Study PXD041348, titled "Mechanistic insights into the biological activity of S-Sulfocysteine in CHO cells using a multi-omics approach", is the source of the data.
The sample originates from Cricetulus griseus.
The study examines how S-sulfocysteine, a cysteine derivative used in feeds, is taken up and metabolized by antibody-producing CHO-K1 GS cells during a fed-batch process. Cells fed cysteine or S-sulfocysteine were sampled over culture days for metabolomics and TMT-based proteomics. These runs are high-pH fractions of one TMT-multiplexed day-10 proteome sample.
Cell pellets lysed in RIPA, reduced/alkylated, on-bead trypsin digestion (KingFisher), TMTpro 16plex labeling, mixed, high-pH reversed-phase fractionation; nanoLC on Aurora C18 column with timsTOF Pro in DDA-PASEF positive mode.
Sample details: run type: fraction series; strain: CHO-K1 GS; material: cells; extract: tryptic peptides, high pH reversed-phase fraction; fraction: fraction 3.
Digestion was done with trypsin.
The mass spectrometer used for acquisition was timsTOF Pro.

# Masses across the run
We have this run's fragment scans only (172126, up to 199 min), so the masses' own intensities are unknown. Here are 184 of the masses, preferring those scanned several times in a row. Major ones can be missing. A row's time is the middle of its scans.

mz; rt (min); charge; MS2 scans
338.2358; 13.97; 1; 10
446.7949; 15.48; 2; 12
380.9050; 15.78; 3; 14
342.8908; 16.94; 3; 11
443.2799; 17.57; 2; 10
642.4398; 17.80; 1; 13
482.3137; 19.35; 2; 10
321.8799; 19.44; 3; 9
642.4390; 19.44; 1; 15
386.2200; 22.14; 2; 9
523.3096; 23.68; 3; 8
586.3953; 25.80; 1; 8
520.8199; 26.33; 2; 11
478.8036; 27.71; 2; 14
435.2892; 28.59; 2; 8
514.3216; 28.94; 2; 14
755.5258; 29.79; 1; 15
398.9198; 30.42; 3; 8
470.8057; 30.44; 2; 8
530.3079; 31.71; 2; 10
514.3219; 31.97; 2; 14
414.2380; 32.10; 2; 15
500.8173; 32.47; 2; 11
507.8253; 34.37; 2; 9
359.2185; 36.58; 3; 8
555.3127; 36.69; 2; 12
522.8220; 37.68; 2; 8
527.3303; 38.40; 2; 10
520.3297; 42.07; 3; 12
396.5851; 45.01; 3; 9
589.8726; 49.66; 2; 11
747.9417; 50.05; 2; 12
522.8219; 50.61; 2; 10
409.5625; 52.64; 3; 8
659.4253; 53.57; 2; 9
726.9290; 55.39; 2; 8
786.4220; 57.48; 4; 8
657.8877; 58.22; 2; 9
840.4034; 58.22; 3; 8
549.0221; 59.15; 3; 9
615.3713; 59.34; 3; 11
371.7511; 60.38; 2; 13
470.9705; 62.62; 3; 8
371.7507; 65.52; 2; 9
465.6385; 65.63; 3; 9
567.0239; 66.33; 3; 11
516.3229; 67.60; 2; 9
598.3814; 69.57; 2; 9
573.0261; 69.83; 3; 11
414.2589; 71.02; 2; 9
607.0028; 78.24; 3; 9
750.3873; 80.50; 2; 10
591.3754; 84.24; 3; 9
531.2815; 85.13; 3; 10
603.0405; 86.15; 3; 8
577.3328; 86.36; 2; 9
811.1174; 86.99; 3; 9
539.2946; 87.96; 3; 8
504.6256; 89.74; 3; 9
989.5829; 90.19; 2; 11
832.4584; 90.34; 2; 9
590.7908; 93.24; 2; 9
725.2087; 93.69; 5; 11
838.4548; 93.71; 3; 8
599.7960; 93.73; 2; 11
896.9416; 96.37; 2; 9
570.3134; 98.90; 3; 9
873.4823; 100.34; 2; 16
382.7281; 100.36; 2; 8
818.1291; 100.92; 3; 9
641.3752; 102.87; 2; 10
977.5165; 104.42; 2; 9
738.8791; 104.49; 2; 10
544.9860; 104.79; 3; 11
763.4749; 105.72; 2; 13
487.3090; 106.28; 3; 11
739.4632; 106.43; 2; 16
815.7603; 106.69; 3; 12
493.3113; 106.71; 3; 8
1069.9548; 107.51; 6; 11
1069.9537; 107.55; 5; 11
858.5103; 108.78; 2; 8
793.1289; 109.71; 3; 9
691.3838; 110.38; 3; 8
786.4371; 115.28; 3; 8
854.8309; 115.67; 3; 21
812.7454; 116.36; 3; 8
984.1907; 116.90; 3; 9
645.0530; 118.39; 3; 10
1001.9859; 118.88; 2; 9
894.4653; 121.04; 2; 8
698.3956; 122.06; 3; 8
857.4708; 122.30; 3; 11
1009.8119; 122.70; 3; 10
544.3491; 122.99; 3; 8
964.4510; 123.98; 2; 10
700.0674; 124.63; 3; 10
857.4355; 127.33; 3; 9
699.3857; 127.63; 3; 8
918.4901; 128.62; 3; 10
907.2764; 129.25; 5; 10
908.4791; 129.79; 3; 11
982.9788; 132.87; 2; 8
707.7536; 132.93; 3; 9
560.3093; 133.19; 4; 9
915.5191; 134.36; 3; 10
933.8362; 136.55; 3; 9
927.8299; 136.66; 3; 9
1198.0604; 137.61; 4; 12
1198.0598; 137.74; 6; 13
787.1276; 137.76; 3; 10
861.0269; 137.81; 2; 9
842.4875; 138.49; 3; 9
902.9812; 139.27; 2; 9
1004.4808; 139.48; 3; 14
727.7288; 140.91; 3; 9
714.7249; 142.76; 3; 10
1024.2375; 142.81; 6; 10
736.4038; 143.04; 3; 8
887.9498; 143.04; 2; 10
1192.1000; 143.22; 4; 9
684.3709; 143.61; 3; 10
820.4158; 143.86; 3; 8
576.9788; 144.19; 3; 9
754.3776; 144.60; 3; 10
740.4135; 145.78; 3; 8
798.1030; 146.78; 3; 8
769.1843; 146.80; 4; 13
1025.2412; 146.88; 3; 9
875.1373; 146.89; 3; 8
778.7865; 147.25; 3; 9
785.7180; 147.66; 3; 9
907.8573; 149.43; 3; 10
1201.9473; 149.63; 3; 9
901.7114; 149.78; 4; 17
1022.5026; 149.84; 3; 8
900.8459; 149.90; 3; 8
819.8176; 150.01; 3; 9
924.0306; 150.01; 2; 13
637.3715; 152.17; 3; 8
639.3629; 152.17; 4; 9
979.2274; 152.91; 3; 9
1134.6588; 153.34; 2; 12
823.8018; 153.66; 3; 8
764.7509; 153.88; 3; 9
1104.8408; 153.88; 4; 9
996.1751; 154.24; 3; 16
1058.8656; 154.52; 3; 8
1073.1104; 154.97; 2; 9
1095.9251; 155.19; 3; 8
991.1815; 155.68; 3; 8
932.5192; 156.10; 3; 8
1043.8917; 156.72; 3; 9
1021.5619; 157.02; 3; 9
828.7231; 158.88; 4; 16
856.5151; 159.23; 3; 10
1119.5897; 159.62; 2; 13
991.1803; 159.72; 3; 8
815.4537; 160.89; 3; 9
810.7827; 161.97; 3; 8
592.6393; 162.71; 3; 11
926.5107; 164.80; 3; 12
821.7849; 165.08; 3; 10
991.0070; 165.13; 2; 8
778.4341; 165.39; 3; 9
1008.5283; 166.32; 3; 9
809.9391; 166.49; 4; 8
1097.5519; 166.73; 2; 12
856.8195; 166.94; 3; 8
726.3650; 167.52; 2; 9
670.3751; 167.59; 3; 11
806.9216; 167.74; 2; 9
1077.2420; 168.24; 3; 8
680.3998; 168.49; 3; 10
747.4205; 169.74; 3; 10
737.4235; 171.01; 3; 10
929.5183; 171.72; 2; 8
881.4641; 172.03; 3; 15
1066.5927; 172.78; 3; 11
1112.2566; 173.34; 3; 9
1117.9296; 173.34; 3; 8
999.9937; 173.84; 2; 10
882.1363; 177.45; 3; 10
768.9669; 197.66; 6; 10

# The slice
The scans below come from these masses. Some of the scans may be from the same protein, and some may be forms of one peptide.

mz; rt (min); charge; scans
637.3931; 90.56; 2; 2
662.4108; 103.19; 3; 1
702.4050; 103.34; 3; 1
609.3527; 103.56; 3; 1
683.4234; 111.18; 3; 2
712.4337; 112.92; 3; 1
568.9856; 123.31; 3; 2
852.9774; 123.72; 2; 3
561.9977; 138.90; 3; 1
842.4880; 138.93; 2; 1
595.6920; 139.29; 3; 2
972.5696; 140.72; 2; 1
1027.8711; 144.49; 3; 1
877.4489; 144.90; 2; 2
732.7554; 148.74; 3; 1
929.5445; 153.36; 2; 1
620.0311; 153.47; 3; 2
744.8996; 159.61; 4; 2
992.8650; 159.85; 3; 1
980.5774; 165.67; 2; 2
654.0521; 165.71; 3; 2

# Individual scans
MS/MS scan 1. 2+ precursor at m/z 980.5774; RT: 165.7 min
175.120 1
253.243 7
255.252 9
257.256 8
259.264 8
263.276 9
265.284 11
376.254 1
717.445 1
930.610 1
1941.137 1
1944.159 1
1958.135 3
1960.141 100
Putative peptide: (+304.21)-ALVEVLGPYEPLLSR
Probability correct: 60%
Other candidates: none found
Source protein: Protein FAM134C (Retreg3, G3HLX9), if the peptide is right
Peak annotations: 1960.141 [precursor+], 175.120 [y1+], 376.254 [b1+], 717.445 [b4+]

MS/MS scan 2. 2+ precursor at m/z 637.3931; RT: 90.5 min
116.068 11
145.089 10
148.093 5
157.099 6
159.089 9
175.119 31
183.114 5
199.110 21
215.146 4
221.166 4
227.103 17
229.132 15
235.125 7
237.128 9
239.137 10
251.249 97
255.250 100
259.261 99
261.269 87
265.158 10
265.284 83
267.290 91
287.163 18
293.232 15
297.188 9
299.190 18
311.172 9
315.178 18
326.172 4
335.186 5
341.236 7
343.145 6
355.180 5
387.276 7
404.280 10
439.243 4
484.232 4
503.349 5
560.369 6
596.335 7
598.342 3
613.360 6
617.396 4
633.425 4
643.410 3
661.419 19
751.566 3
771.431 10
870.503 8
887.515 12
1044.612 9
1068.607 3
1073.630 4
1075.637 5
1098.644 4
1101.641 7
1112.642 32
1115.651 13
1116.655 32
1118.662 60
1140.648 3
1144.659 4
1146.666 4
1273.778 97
Putative peptide: (+304.21)-VVGTPEVLR
Probability correct: 90%
Other candidates: none found
Source protein: EH domain-containing protein 2 isoform X2 (LOC100764187, A0A8C2QKU1)
Peak annotations: 1273.778 [precursor+], 175.119 [y1+], 661.419 [b4+], 887.515 [b6+], 771.431 [y7+], 404.280 [b1+], 870.503 [y8+], 387.276 [y3+], 596.335 [y5-NH3+], 613.360 [y5+], 560.369 [b3+], 503.349 [b2+], 633.425 [a4+], 643.410 [b4-H2O+]

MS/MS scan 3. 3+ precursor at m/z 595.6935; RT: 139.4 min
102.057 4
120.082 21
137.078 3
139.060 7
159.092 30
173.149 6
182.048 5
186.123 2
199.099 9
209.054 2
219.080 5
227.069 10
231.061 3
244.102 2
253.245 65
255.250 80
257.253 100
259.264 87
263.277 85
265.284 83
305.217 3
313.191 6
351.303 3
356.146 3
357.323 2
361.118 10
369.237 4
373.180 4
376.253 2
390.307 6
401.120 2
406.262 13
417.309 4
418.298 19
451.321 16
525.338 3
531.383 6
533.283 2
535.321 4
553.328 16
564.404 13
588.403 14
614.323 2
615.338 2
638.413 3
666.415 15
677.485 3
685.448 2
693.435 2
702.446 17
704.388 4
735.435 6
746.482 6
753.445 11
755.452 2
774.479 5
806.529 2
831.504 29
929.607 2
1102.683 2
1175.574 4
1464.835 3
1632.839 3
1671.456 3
Putative peptide: (+304.21)-TFISPEELIK(+304.21)
Probability correct: 90%
Other candidates: none found
Source protein: CRK SH3-binding GNRP (Rapgef1, A0A8C2QMD6)
Peak annotations: 120.082 [imm(F)], 451.321 [y1+], 553.328 [b2+], 666.415 [b3+], 406.262 [b1+], 564.404 [y2+], 753.445 [b4+], 735.435 [b4-H2O+], 535.321 [b2-H2O+], 677.485 [y3+], 638.413 [a3+], 525.338 [a2+], 806.529 [y4+]

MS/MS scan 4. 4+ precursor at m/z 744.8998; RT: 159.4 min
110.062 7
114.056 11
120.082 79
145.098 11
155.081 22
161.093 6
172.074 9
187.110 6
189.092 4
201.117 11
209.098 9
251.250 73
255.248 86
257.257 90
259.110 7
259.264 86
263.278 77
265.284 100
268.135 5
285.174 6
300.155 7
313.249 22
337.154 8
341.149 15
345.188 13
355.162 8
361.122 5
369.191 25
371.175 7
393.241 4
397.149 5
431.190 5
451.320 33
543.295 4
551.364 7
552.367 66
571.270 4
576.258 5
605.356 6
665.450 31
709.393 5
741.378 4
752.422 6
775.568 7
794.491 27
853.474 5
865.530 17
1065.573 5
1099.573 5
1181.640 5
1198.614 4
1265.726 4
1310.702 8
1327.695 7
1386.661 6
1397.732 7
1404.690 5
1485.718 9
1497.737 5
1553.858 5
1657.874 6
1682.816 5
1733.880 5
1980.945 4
Putative peptide: (+42.01)-AATSQGNFDGK(+304.21)FEALDLAELTK(+304.21)
Probability correct: 90%
Other candidates: none found
Source protein: FUN14 domain-containing protein 2 (Fundc2, G3HV88)
Peak annotations: 120.082 [imm(F)], 552.367 [y2+], 451.320 [y1+], 665.450 [y3+], 794.491 [y4+], 865.530 [y5+], 114.056 [b1+], 355.162 [b4-H2O+], 300.155 [internal-ALD], 605.356 [internal-DGK(+304.21)], 752.422 [internal-FDGK(+304.21)], 1553.858 [y11+], 1980.945 [b16-H2O+]

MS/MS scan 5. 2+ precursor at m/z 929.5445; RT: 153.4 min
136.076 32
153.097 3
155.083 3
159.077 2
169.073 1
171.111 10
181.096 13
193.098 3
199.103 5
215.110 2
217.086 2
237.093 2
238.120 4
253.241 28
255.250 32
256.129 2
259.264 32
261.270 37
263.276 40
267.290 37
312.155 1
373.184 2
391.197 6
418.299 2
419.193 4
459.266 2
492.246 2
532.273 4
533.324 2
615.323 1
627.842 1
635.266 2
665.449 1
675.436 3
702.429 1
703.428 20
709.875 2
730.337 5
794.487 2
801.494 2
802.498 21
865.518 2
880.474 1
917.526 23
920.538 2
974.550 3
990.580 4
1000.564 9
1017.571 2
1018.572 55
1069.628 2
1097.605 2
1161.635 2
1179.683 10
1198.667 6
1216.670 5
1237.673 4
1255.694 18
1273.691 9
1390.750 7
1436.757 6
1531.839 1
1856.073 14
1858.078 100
Against scan 4, the neutral mass is about 1118.50 Da lighter. The peaks in common include that scan's y3+, y4+ and y5+.
Putative peptide: (+304.21)-FEALDLAELTK(+304.21)
Probability correct: 90%
Other candidates: none found
Source protein: FUN14 domain-containing protein 2 (Fundc2, G3HV88)
Peak annotations: 1858.078 [precursor+], 920.538 [precursor-H2O++], 865.518 [y5+], 794.487 [y4+], 880.474 [b5+], 665.449 [y3+]

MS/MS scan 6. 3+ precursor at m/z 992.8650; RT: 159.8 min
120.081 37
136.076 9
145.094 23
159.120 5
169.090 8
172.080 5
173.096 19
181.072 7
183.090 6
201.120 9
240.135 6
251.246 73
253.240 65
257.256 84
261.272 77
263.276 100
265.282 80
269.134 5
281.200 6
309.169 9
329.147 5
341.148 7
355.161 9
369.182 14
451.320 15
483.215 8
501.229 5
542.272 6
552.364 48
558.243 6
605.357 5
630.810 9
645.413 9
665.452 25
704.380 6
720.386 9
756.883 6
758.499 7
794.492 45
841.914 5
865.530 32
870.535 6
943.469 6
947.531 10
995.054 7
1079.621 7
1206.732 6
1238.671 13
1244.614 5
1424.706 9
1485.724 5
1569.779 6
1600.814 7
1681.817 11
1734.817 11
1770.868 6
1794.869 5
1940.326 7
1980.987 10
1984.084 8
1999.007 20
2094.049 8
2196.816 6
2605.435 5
Same neutral mass as scan 4, at another charge and at about the same time. Shared peaks include scan 4's y1+, y2+, y3+, y4+ and y5+.
Putative peptide: (+42.01)-AATSQGNFDGK(+304.21)FEALDLAELTK(+304.21)
Probability correct: 90%
Other candidates: none found
Source protein: FUN14 domain-containing protein 2 (Fundc2, G3HV88)
Peak annotations: 552.364 [y2+], 794.492 [y4+], 120.081 [imm(F)], 865.530 [y5+], 665.452 [y3+], 1999.007 [b16+], 451.320 [y1+], 1238.671 [y17++], 1681.817 [b13-H2O+], 1980.987 [b16-H2O+], 355.161 [b4-H2O+], 2094.049 [b17-H2O+], 483.215 [b5-H2O+], 1079.621 [y14++], 558.243 [b6+], 1770.868 [b14+], 1206.732 [y8+], 501.229 [b5+], 841.914 [b13-NH3++], 605.357 [internal-DGK(+304.21)]

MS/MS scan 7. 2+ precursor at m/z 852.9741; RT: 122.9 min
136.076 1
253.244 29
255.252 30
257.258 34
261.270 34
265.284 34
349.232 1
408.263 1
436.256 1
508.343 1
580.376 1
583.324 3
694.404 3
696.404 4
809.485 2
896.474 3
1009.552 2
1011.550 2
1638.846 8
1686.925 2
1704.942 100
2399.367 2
Putative peptide: (+304.21)-MFILSDGEGK(+304.21)
Probability correct: 90%
Other candidates: none found
Source protein: Replication protein A 14 kDa subunit (Rpa3, G3HJH9)
Peak annotations: 1704.942 [precursor+], 696.404 [b3+], 583.324 [b2+], 896.474 [y6+], 694.404 [y4+], 1011.550 [b6+], 809.485 [b4+], 1009.552 [y7+], 408.263 [a1+], 508.343 [y2+], 436.256 [b1+]

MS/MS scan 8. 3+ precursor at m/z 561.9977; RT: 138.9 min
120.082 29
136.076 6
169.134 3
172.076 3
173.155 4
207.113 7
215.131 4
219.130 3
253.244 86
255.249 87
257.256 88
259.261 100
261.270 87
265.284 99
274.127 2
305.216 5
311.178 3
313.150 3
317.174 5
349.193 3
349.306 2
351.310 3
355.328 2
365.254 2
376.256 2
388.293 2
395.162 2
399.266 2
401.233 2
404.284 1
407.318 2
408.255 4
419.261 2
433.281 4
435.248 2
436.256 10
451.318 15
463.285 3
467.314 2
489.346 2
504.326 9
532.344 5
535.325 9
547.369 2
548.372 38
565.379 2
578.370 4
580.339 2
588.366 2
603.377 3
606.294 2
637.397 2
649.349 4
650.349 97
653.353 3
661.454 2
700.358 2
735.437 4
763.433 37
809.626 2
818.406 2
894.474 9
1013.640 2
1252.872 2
Putative peptide: (+304.21)-MVDIMELPK(+304.21)
Probability correct: 90%
Other candidates: none found
Source protein: Replication protein A 14 kDa subunit (Rpa3, G3HJH9)
Peak annotations: 650.349 [b3+], 548.372 [y2+], 763.433 [b4+], 451.318 [y1+], 436.256 [b1+], 535.325 [b2+], 894.474 [b5+], 305.216 [intact tag], 735.437 [a4+], 408.255 [a1+], 661.454 [y3+]

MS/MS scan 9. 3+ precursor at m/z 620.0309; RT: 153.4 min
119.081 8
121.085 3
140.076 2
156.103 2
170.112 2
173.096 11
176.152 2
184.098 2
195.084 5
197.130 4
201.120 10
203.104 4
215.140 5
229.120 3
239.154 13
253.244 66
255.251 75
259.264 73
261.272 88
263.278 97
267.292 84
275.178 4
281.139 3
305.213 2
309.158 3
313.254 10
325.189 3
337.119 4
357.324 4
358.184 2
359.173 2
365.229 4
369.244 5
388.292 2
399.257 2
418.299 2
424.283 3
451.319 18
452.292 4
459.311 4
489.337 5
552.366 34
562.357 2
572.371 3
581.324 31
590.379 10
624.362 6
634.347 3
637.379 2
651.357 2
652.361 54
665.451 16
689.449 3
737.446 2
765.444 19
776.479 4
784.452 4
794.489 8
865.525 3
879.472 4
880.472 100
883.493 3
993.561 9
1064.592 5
Same neutral mass as scan 5, in a different charge state and at about the same time. Shared peaks include that scan's b5+, y3+, y4+ and y5+.
Putative peptide: (+304.21)-FEALDLAELTK(+304.21)
Probability correct: 99%
Other candidates: none found
Source protein: FUN14 domain-containing protein 2 (Fundc2, G3HV88)
Peak annotations: 880.472 [b5+], 652.361 [b3+], 552.366 [y2+], 581.324 [b2+], 765.444 [b4+], 451.319 [y1+], 665.451 [y3+], 993.561 [b6+], 794.489 [y4+], 624.362 [a3+], 1064.592 [b7+], 776.479 [y4-H2O+], 424.283 [a1+], 634.347 [b3-H2O+], 865.525 [y5+], 737.446 [a4+], 305.213 [intact tag]

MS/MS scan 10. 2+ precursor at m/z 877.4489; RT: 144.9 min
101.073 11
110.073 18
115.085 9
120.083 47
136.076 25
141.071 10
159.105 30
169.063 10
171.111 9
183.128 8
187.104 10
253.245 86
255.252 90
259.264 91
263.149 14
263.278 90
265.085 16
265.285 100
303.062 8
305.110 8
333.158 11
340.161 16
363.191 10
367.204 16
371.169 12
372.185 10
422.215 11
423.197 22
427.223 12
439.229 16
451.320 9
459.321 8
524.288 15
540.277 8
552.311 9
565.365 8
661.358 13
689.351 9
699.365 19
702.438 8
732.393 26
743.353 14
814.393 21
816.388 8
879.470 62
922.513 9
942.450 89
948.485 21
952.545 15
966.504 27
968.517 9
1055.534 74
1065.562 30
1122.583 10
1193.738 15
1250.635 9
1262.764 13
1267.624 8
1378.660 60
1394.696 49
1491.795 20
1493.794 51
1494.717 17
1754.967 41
Putative peptide: (+304.21)-FMC(+57.02)AQLPNQVLE
Probability correct: 65%
Other candidates: none found
Source protein: EH domain-containing protein 2 isoform X2 (LOC100764187, A0A8C2QKU1), if the peptide is right
Peak annotations: 942.450 [b5+], 1055.534 [b6+], 1394.696 [b9+], 120.083 [imm(F)], 814.393 [b4+], 699.365 [y6+], 743.353 [b3+]

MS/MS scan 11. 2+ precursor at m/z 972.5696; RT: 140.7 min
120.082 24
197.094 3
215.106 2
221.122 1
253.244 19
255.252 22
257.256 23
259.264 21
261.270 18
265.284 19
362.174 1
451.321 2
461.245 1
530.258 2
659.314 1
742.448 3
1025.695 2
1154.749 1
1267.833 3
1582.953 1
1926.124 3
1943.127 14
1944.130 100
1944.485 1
Putative peptide: (+42.01)-ATFVSELEAAK(+304.21)K(+304.21)
Probability correct: 99%
Other candidates: none found
Source protein: Transcriptional adapter 1 (Tada1, G3HE77)
Peak annotations: 120.082 [imm(F)], 742.448 [y8++], 197.094 [b2-H2O+], 1267.833 [y6+], 451.321 [y1+], 530.258 [b5-H2O+], 215.106 [b2+], 1025.695 [y4+], 461.245 [b4+], 1582.953 [y9+], 1154.749 [y5+], 362.174 [b3+], 659.314 [b6-H2O+]

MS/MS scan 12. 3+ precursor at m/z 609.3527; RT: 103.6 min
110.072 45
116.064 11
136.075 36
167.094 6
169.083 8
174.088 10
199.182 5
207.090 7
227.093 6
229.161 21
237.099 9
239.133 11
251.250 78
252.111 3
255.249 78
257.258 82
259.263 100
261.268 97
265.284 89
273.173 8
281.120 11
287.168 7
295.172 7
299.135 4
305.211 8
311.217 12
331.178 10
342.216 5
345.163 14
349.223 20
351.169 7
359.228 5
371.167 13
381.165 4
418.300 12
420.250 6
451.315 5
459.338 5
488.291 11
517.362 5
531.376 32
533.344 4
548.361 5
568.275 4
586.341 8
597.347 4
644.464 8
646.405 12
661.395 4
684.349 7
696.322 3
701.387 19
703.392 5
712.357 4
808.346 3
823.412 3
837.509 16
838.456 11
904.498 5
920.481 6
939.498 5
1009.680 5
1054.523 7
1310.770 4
Putative peptide: (+304.21)-LLLQDTHNVEALR
Probability correct: 90%
Other candidates: none found
Source protein: Tetratricopeptide repeat protein 21B (Ttc21b, G3HQF3)
Peak annotations: 110.072 [imm(H)], 531.376 [b2+], 701.387 [y6+], 418.300 [b1+], 488.291 [y4+], 838.456 [y7+], 305.211 [intact tag], 644.464 [b3+], 1054.523 [y9+], 342.216 [y3-NH3+], 939.498 [y8+]

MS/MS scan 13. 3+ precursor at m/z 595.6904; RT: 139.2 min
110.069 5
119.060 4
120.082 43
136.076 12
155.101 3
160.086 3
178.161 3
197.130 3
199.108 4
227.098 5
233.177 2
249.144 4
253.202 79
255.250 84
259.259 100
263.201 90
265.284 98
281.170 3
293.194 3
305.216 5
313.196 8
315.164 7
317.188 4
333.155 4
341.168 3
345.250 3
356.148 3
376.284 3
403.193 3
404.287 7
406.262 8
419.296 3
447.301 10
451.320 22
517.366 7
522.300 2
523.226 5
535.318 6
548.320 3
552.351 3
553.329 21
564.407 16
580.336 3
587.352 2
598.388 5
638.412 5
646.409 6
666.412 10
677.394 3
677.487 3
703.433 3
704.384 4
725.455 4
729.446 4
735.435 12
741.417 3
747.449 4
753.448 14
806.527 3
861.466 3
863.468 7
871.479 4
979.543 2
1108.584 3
The same precursor as scan 3 and at about the same time. The peaks in common include that scan's b1+, b2+, b3+, b4+, y1+, y2+, y3+ and y4+.
Putative peptide: (+304.21)-TFISPEELIK(+304.21)
Probability correct: 99%
Other candidates: none found
Source protein: CRK SH3-binding GNRP (Rapgef1, A0A8C2QMD6)
Peak annotations: 120.082 [imm(F)], 451.320 [y1+], 553.329 [b2+], 564.407 [y2+], 753.448 [b4+], 735.435 [b4-H2O+], 666.412 [b3+], 406.262 [b1+], 535.318 [b2-H2O+], 638.412 [a3+], 305.216 [intact tag], 725.455 [a4+], 356.148 [internal-PEE], 677.487 [y3+], 806.527 [y4+], 1108.584 [b7+], 979.543 [b6+]

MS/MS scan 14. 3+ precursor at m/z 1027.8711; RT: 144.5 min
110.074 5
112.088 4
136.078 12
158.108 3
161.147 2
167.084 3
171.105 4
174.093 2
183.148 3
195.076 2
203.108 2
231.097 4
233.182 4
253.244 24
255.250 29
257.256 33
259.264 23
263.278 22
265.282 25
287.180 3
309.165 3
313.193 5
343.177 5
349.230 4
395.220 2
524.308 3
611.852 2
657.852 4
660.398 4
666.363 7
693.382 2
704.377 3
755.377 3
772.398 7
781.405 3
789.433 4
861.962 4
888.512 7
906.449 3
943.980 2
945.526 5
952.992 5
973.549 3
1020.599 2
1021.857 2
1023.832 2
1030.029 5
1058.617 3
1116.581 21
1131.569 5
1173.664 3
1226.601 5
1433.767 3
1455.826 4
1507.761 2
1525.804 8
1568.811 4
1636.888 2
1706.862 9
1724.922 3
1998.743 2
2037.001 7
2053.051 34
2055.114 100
Putative peptide: (+304.21)-QVQEVGLDGTETYLQPLSMSQNLAR
Probability correct: 90%
Other candidates: none found
Source protein: Mediator of RNA polymerase II transcription subunit 17 (Med17, G3HSP6)
Peak annotations: 1116.581 [y10+], 136.078 [imm(Y)], 1706.862 [b13-H2O+], 888.512 [b5+], 945.526 [b6+], 660.398 [b3+], 112.088 [imm(R-NH3)], 789.433 [b4+], 906.449 [y8+], 1058.617 [b7+], 1173.664 [b8+], 1021.857 [precursor-H2O+++]

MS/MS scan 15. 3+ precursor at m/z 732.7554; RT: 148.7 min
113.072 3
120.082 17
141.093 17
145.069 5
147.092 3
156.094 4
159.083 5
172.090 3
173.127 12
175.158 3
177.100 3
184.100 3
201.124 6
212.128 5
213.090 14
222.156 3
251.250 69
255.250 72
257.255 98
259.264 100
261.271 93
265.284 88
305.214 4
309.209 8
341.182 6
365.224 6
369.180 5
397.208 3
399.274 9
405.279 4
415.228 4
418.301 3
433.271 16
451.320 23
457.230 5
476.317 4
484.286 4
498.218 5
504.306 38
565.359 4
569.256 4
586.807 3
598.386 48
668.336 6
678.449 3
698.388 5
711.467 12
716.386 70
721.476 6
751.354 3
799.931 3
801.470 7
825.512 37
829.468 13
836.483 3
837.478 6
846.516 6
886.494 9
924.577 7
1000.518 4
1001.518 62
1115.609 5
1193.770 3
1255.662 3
Putative peptide: (+304.21)-QAPDIGDLGTVNLFK(+304.21)
Probability correct: 99%
Other candidates: none found
Source protein: Mediator of RNA polymerase II transcription subunit 17 (Med17, G3HSP6)
Peak annotations: 716.386 [b4+], 1001.518 [b7+], 598.386 [y2+], 504.306 [b2+], 825.512 [y4+], 451.320 [y1+], 120.082 [imm(F)], 433.271 [b1+], 829.468 [b5+], 711.467 [y3+], 886.494 [b6+], 924.577 [y5+], 801.470 [a5+], 498.218 [internal-PDIGD], 476.317 [a2+], 305.214 [intact tag], 405.279 [a1+], 1255.662 [b10-NH3+], 397.208 [internal-APDI]

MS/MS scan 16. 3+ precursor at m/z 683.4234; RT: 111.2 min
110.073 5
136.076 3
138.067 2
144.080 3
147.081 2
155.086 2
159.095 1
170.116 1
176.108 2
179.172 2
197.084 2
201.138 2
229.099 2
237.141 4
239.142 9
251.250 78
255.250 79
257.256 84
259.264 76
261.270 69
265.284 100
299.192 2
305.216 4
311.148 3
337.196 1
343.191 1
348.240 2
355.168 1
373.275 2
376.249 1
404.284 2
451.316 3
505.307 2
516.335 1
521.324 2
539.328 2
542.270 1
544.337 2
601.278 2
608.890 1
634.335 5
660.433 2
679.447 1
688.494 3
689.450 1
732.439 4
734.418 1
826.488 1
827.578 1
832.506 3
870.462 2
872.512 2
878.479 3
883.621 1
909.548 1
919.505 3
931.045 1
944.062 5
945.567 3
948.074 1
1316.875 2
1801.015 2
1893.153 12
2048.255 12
Putative peptide: (+304.21)-AEEVVSFVK(+304.21)K(+304.21)
Probability correct: 90%
Other candidates: none found
Source protein: FUN14 domain-containing protein 2 (Fundc2, G3HV88)
Peak annotations: 2048.255 [precursor+], 634.335 [b3+], 451.316 [y1+], 919.505 [b6+], 608.890 [y5++], 376.249 [b1+], 883.621 [y2+]

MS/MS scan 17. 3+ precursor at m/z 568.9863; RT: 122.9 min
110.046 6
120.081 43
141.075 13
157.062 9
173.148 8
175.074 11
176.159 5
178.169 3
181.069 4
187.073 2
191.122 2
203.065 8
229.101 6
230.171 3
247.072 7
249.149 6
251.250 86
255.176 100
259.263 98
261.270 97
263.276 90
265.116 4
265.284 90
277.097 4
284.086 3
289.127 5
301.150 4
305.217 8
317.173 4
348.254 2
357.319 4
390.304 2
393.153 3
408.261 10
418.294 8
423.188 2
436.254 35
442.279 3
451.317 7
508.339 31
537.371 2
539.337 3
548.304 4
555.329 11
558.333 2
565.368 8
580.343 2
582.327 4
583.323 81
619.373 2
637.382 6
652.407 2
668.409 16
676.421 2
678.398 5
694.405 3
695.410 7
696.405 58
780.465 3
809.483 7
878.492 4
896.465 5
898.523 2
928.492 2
Same neutral mass as scan 7, at another charge and at about the same time. The peaks in common include that scan's b1+, b2+, b3+, b4+, y2+, y4+ and y6+.
Putative peptide: (+304.21)-MFILSDGEGK(+304.21)
Probability correct: 99%
Other candidates: none found
Source protein: Replication protein A 14 kDa subunit (Rpa3, G3HJH9)
Peak annotations: 583.323 [b2+], 696.405 [b3+], 120.081 [imm(F)], 436.254 [b1+], 508.339 [y2+], 668.409 [a3+], 555.329 [a2+], 408.261 [a1+], 809.483 [b4+], 451.317 [y1+], 637.382 [y3+], 896.465 [y6+], 678.398 [b3-H2O+], 694.405 [y4+], 619.373 [y3-H2O+]

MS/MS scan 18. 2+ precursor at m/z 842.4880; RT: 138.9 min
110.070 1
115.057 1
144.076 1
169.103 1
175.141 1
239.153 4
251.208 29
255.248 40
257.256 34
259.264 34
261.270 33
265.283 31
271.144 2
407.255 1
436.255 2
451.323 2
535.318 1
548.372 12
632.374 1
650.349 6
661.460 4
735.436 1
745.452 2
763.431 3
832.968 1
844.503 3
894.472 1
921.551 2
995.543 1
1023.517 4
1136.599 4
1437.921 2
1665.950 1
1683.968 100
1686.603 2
Same neutral mass as scan 8, in a different charge state and at about the same time. Shared peaks include that scan's b1+, b2+, b3+, b4+, b5+, y1+, y2+ and y3+.
Putative peptide: (+304.21)-MVDIMELPK(+304.21)
Probability correct: 90%
Other candidates: none found
Source protein: Replication protein A 14 kDa subunit (Rpa3, G3HJH9)
Peak annotations: 1683.968 [precursor+], 548.372 [y2+], 650.349 [b3+], 1136.599 [b7+], 1023.517 [b6+], 661.460 [y3+], 763.431 [b4+], 436.255 [b1+], 451.323 [y1+], 535.318 [b2+], 894.472 [b5+], 735.436 [a4+]

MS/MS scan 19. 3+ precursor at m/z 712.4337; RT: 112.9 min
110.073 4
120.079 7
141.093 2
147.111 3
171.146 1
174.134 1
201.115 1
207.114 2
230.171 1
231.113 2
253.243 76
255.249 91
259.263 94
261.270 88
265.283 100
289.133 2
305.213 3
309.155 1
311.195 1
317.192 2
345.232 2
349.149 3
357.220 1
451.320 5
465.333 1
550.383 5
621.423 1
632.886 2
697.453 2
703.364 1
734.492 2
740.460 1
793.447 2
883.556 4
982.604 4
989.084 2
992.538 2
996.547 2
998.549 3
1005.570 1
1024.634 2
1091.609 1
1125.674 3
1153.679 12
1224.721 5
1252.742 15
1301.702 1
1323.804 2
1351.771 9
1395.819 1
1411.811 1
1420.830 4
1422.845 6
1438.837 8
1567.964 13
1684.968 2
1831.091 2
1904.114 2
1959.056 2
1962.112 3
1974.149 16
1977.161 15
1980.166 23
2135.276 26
Putative peptide: (+304.21)-SK(+304.21)AEEVVSFVK(+304.21)
Probability correct: 90%
Other candidates: none found
Source protein: FUN14 domain-containing protein 2 (Fundc2, G3HV88)
Peak annotations: 2135.276 [precursor+], 1252.742 [b6+], 1153.679 [b5+], 1438.837 [b8+], 120.079 [imm(F)], 451.320 [y1+], 550.383 [y2+], 883.556 [y5+], 1420.830 [b8-H2O+], 305.213 [intact tag], 1125.674 [a5+], 697.453 [y3+], 1684.968 [b10+], 1024.634 [b4+], 793.447 [b9++]

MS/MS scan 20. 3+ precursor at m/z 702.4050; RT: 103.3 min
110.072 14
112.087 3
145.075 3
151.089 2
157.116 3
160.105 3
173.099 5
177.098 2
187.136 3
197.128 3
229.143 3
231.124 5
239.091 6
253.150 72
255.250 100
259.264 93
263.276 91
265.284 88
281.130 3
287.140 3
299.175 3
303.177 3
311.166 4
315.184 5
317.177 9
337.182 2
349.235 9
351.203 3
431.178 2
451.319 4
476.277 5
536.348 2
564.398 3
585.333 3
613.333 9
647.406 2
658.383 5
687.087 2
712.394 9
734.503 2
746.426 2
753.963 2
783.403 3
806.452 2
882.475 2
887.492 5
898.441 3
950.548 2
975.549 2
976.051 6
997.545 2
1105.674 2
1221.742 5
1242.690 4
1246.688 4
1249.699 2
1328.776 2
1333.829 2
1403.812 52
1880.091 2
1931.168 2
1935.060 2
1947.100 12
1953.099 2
Putative peptide: (+304.21)-GNHVWVGTDTGILK(+304.21)
Probability correct: 90%
Other candidates: none found
Source protein: WD repeat-containing protein 74 (Wdr74, G3IHN4)
Peak annotations: 110.072 [imm(H)], 613.333 [b3+], 712.394 [b4+], 476.277 [b2+], 451.319 [y1+], 585.333 [a3+], 564.398 [y2+], 806.452 [y12-H2O++], 734.503 [y4+], 997.545 [b6+]

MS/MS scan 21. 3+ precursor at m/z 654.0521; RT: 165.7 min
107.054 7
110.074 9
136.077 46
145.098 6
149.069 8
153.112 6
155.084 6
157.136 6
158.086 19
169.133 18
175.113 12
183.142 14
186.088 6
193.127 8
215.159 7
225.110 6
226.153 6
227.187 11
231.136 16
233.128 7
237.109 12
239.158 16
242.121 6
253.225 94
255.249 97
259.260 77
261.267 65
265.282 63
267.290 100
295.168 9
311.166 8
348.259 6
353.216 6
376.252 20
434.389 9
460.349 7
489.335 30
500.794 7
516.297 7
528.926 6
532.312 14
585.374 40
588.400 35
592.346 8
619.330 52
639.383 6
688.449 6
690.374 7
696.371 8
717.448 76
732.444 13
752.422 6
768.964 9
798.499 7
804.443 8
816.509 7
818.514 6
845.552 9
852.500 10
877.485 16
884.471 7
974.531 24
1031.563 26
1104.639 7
Putative peptide: (+304.21)-ALVEVLGPYEPLLSR
Probability correct: 99%
Other candidates: none found
Source protein: Protein FAM134C (Retreg3, G3HLX9)
Peak annotations: 717.448 [b4+], 136.077 [imm(Y)], 585.374 [y5+], 588.400 [b3+], 489.335 [b2+], 1031.563 [y9+], 974.531 [y8+], 376.252 [b1+], 877.485 [y7+], 798.499 [b5-H2O+], 816.509 [b5+], 348.259 [a1+]

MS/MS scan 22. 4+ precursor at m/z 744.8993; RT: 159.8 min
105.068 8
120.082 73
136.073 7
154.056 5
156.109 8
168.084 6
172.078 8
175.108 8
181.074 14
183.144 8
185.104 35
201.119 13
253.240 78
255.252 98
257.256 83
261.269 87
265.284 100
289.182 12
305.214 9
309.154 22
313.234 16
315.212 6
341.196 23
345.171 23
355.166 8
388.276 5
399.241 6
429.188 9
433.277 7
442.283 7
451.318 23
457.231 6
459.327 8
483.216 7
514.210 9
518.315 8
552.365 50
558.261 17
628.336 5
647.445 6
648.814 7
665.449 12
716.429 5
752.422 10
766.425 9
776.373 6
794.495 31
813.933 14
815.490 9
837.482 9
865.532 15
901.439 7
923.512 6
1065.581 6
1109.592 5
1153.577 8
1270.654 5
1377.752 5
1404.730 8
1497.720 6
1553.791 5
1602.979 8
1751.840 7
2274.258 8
Same precursor as scan 4 and at about the same time. Recurring here: scan 4's y1+, y2+, y3+, y4+ and y5+.
Putative peptide: (+42.01)-AATSQGNFDGK(+304.21)FEALDLAELTK(+304.21)
Probability correct: 90%
Other candidates: none found
Source protein: FUN14 domain-containing protein 2 (Fundc2, G3HV88)
Peak annotations: 120.082 [imm(F)], 552.365 [y2+], 794.495 [y4+], 451.318 [y1+], 558.261 [b6+], 865.532 [y5+], 665.449 [y3+], 752.422 [internal-FDGK(+304.21)], 305.214 [intact tag], 355.166 [b4-H2O+], 433.277 [y5++], 483.216 [b5-H2O+], 647.445 [y3-H2O+]

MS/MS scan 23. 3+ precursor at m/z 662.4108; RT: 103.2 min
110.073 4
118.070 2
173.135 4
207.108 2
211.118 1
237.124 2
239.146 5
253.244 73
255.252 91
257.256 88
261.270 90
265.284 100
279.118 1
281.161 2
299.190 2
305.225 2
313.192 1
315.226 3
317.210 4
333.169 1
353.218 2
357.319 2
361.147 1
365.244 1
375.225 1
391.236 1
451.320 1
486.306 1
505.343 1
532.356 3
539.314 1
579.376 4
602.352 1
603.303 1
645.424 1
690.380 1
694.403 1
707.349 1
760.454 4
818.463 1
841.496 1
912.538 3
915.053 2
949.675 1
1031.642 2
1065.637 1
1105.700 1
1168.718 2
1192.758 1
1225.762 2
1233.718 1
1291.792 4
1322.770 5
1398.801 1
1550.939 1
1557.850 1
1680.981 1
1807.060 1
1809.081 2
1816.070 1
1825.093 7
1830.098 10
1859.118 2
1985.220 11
Putative peptide: (+304.21)-NILDK(+304.21)VDQK(+304.21)
Probability correct: 90%
Other candidates: none found
Source protein: CRK SH3-binding GNRP (Rapgef1, A0A8C2QMD6)
Peak annotations: 1985.220 [precursor+], 1322.770 [y6-H2O+], 579.376 [y2+], 760.454 [b4+], 1225.762 [y5+], 694.403 [y3+], 451.320 [y1+], 645.424 [b3+], 1192.758 [b5+]

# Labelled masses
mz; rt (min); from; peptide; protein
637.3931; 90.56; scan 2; (+304.21)-VVGTPEVLR; EH domain-containing protein 2 isoform X2 (A0A8C2QKU1)
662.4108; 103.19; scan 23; (+304.21)-NILDK(+304.21)VDQK(+304.21); Rapgef1
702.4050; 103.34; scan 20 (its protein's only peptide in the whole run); (+304.21)-GNHVWVGTDTGILK(+304.21); Wdr74 (rests on one peptide)
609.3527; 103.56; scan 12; (+304.21)-LLLQDTHNVEALR; Ttc21b
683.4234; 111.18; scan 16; (+304.21)-AEEVVSFVK(+304.21)K(+304.21); Fundc2
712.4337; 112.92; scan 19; (+304.21)-SK(+304.21)AEEVVSFVK(+304.21); Fundc2
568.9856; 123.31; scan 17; (+304.21)-MFILSDGEGK(+304.21); Rpa3
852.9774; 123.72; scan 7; (+304.21)-MFILSDGEGK(+304.21); Rpa3
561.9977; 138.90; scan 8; (+304.21)-MVDIMELPK(+304.21); Rpa3
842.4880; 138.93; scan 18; (+304.21)-MVDIMELPK(+304.21); Rpa3
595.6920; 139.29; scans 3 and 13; (+304.21)-TFISPEELIK(+304.21); Rapgef1
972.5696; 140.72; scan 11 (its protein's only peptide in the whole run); (+42.01)-ATFVSELEAAK(+304.21)K(+304.21); Tada1 (rests on one peptide)
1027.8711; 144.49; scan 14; (+304.21)-QVQEVGLDGTETYLQPLSMSQNLAR; Med17
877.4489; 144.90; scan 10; (+304.21)-FMC(+57.02)AQLPNQVLE (uncertain); EH domain-containing protein 2 isoform X2 (A0A8C2QKU1), if the peptide is right
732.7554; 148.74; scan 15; (+304.21)-QAPDIGDLGTVNLFK(+304.21); Med17
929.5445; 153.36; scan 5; (+304.21)-FEALDLAELTK(+304.21); Fundc2
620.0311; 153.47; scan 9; (+304.21)-FEALDLAELTK(+304.21); Fundc2
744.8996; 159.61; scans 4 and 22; (+42.01)-AATSQGNFDGK(+304.21)FEALDLAELTK(+304.21); Fundc2
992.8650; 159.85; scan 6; (+42.01)-AATSQGNFDGK(+304.21)FEALDLAELTK(+304.21); Fundc2
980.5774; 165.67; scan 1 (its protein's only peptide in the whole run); (+304.21)-ALVEVLGPYEPLLSR (uncertain); Retreg3, if the peptide is right (rests on one peptide)
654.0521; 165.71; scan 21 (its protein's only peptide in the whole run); (+304.21)-ALVEVLGPYEPLLSR; Retreg3 (rests on one peptide)

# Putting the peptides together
- Scans 3, 13 and 23: 2 peptides of CRK SH3-binding GNRP (Rapgef1, A0A8C2QMD6). These scans cover residues 873-882 and 952-960 of its 1225 residues.
- Scans 4, 5, 6, 9, 16, 19 and 22: 4 peptides of FUN14 domain-containing protein 2 (Fundc2, G3HV88). These scans cover residues 2-23 and 122-133 of its 151 residues.
- Scans 7, 8, 17 and 18: 2 peptides of Replication protein A 14 kDa subunit (Rpa3, G3HJH9). These scans cover residues 1-9 and 40-49 of its 121 residues.
- Scans 14 and 15: 2 peptides of Mediator of RNA polymerase II transcription subunit 17 (Med17, G3HSP6). These scans cover residues 18-42 and 262-276 of its 649 residues.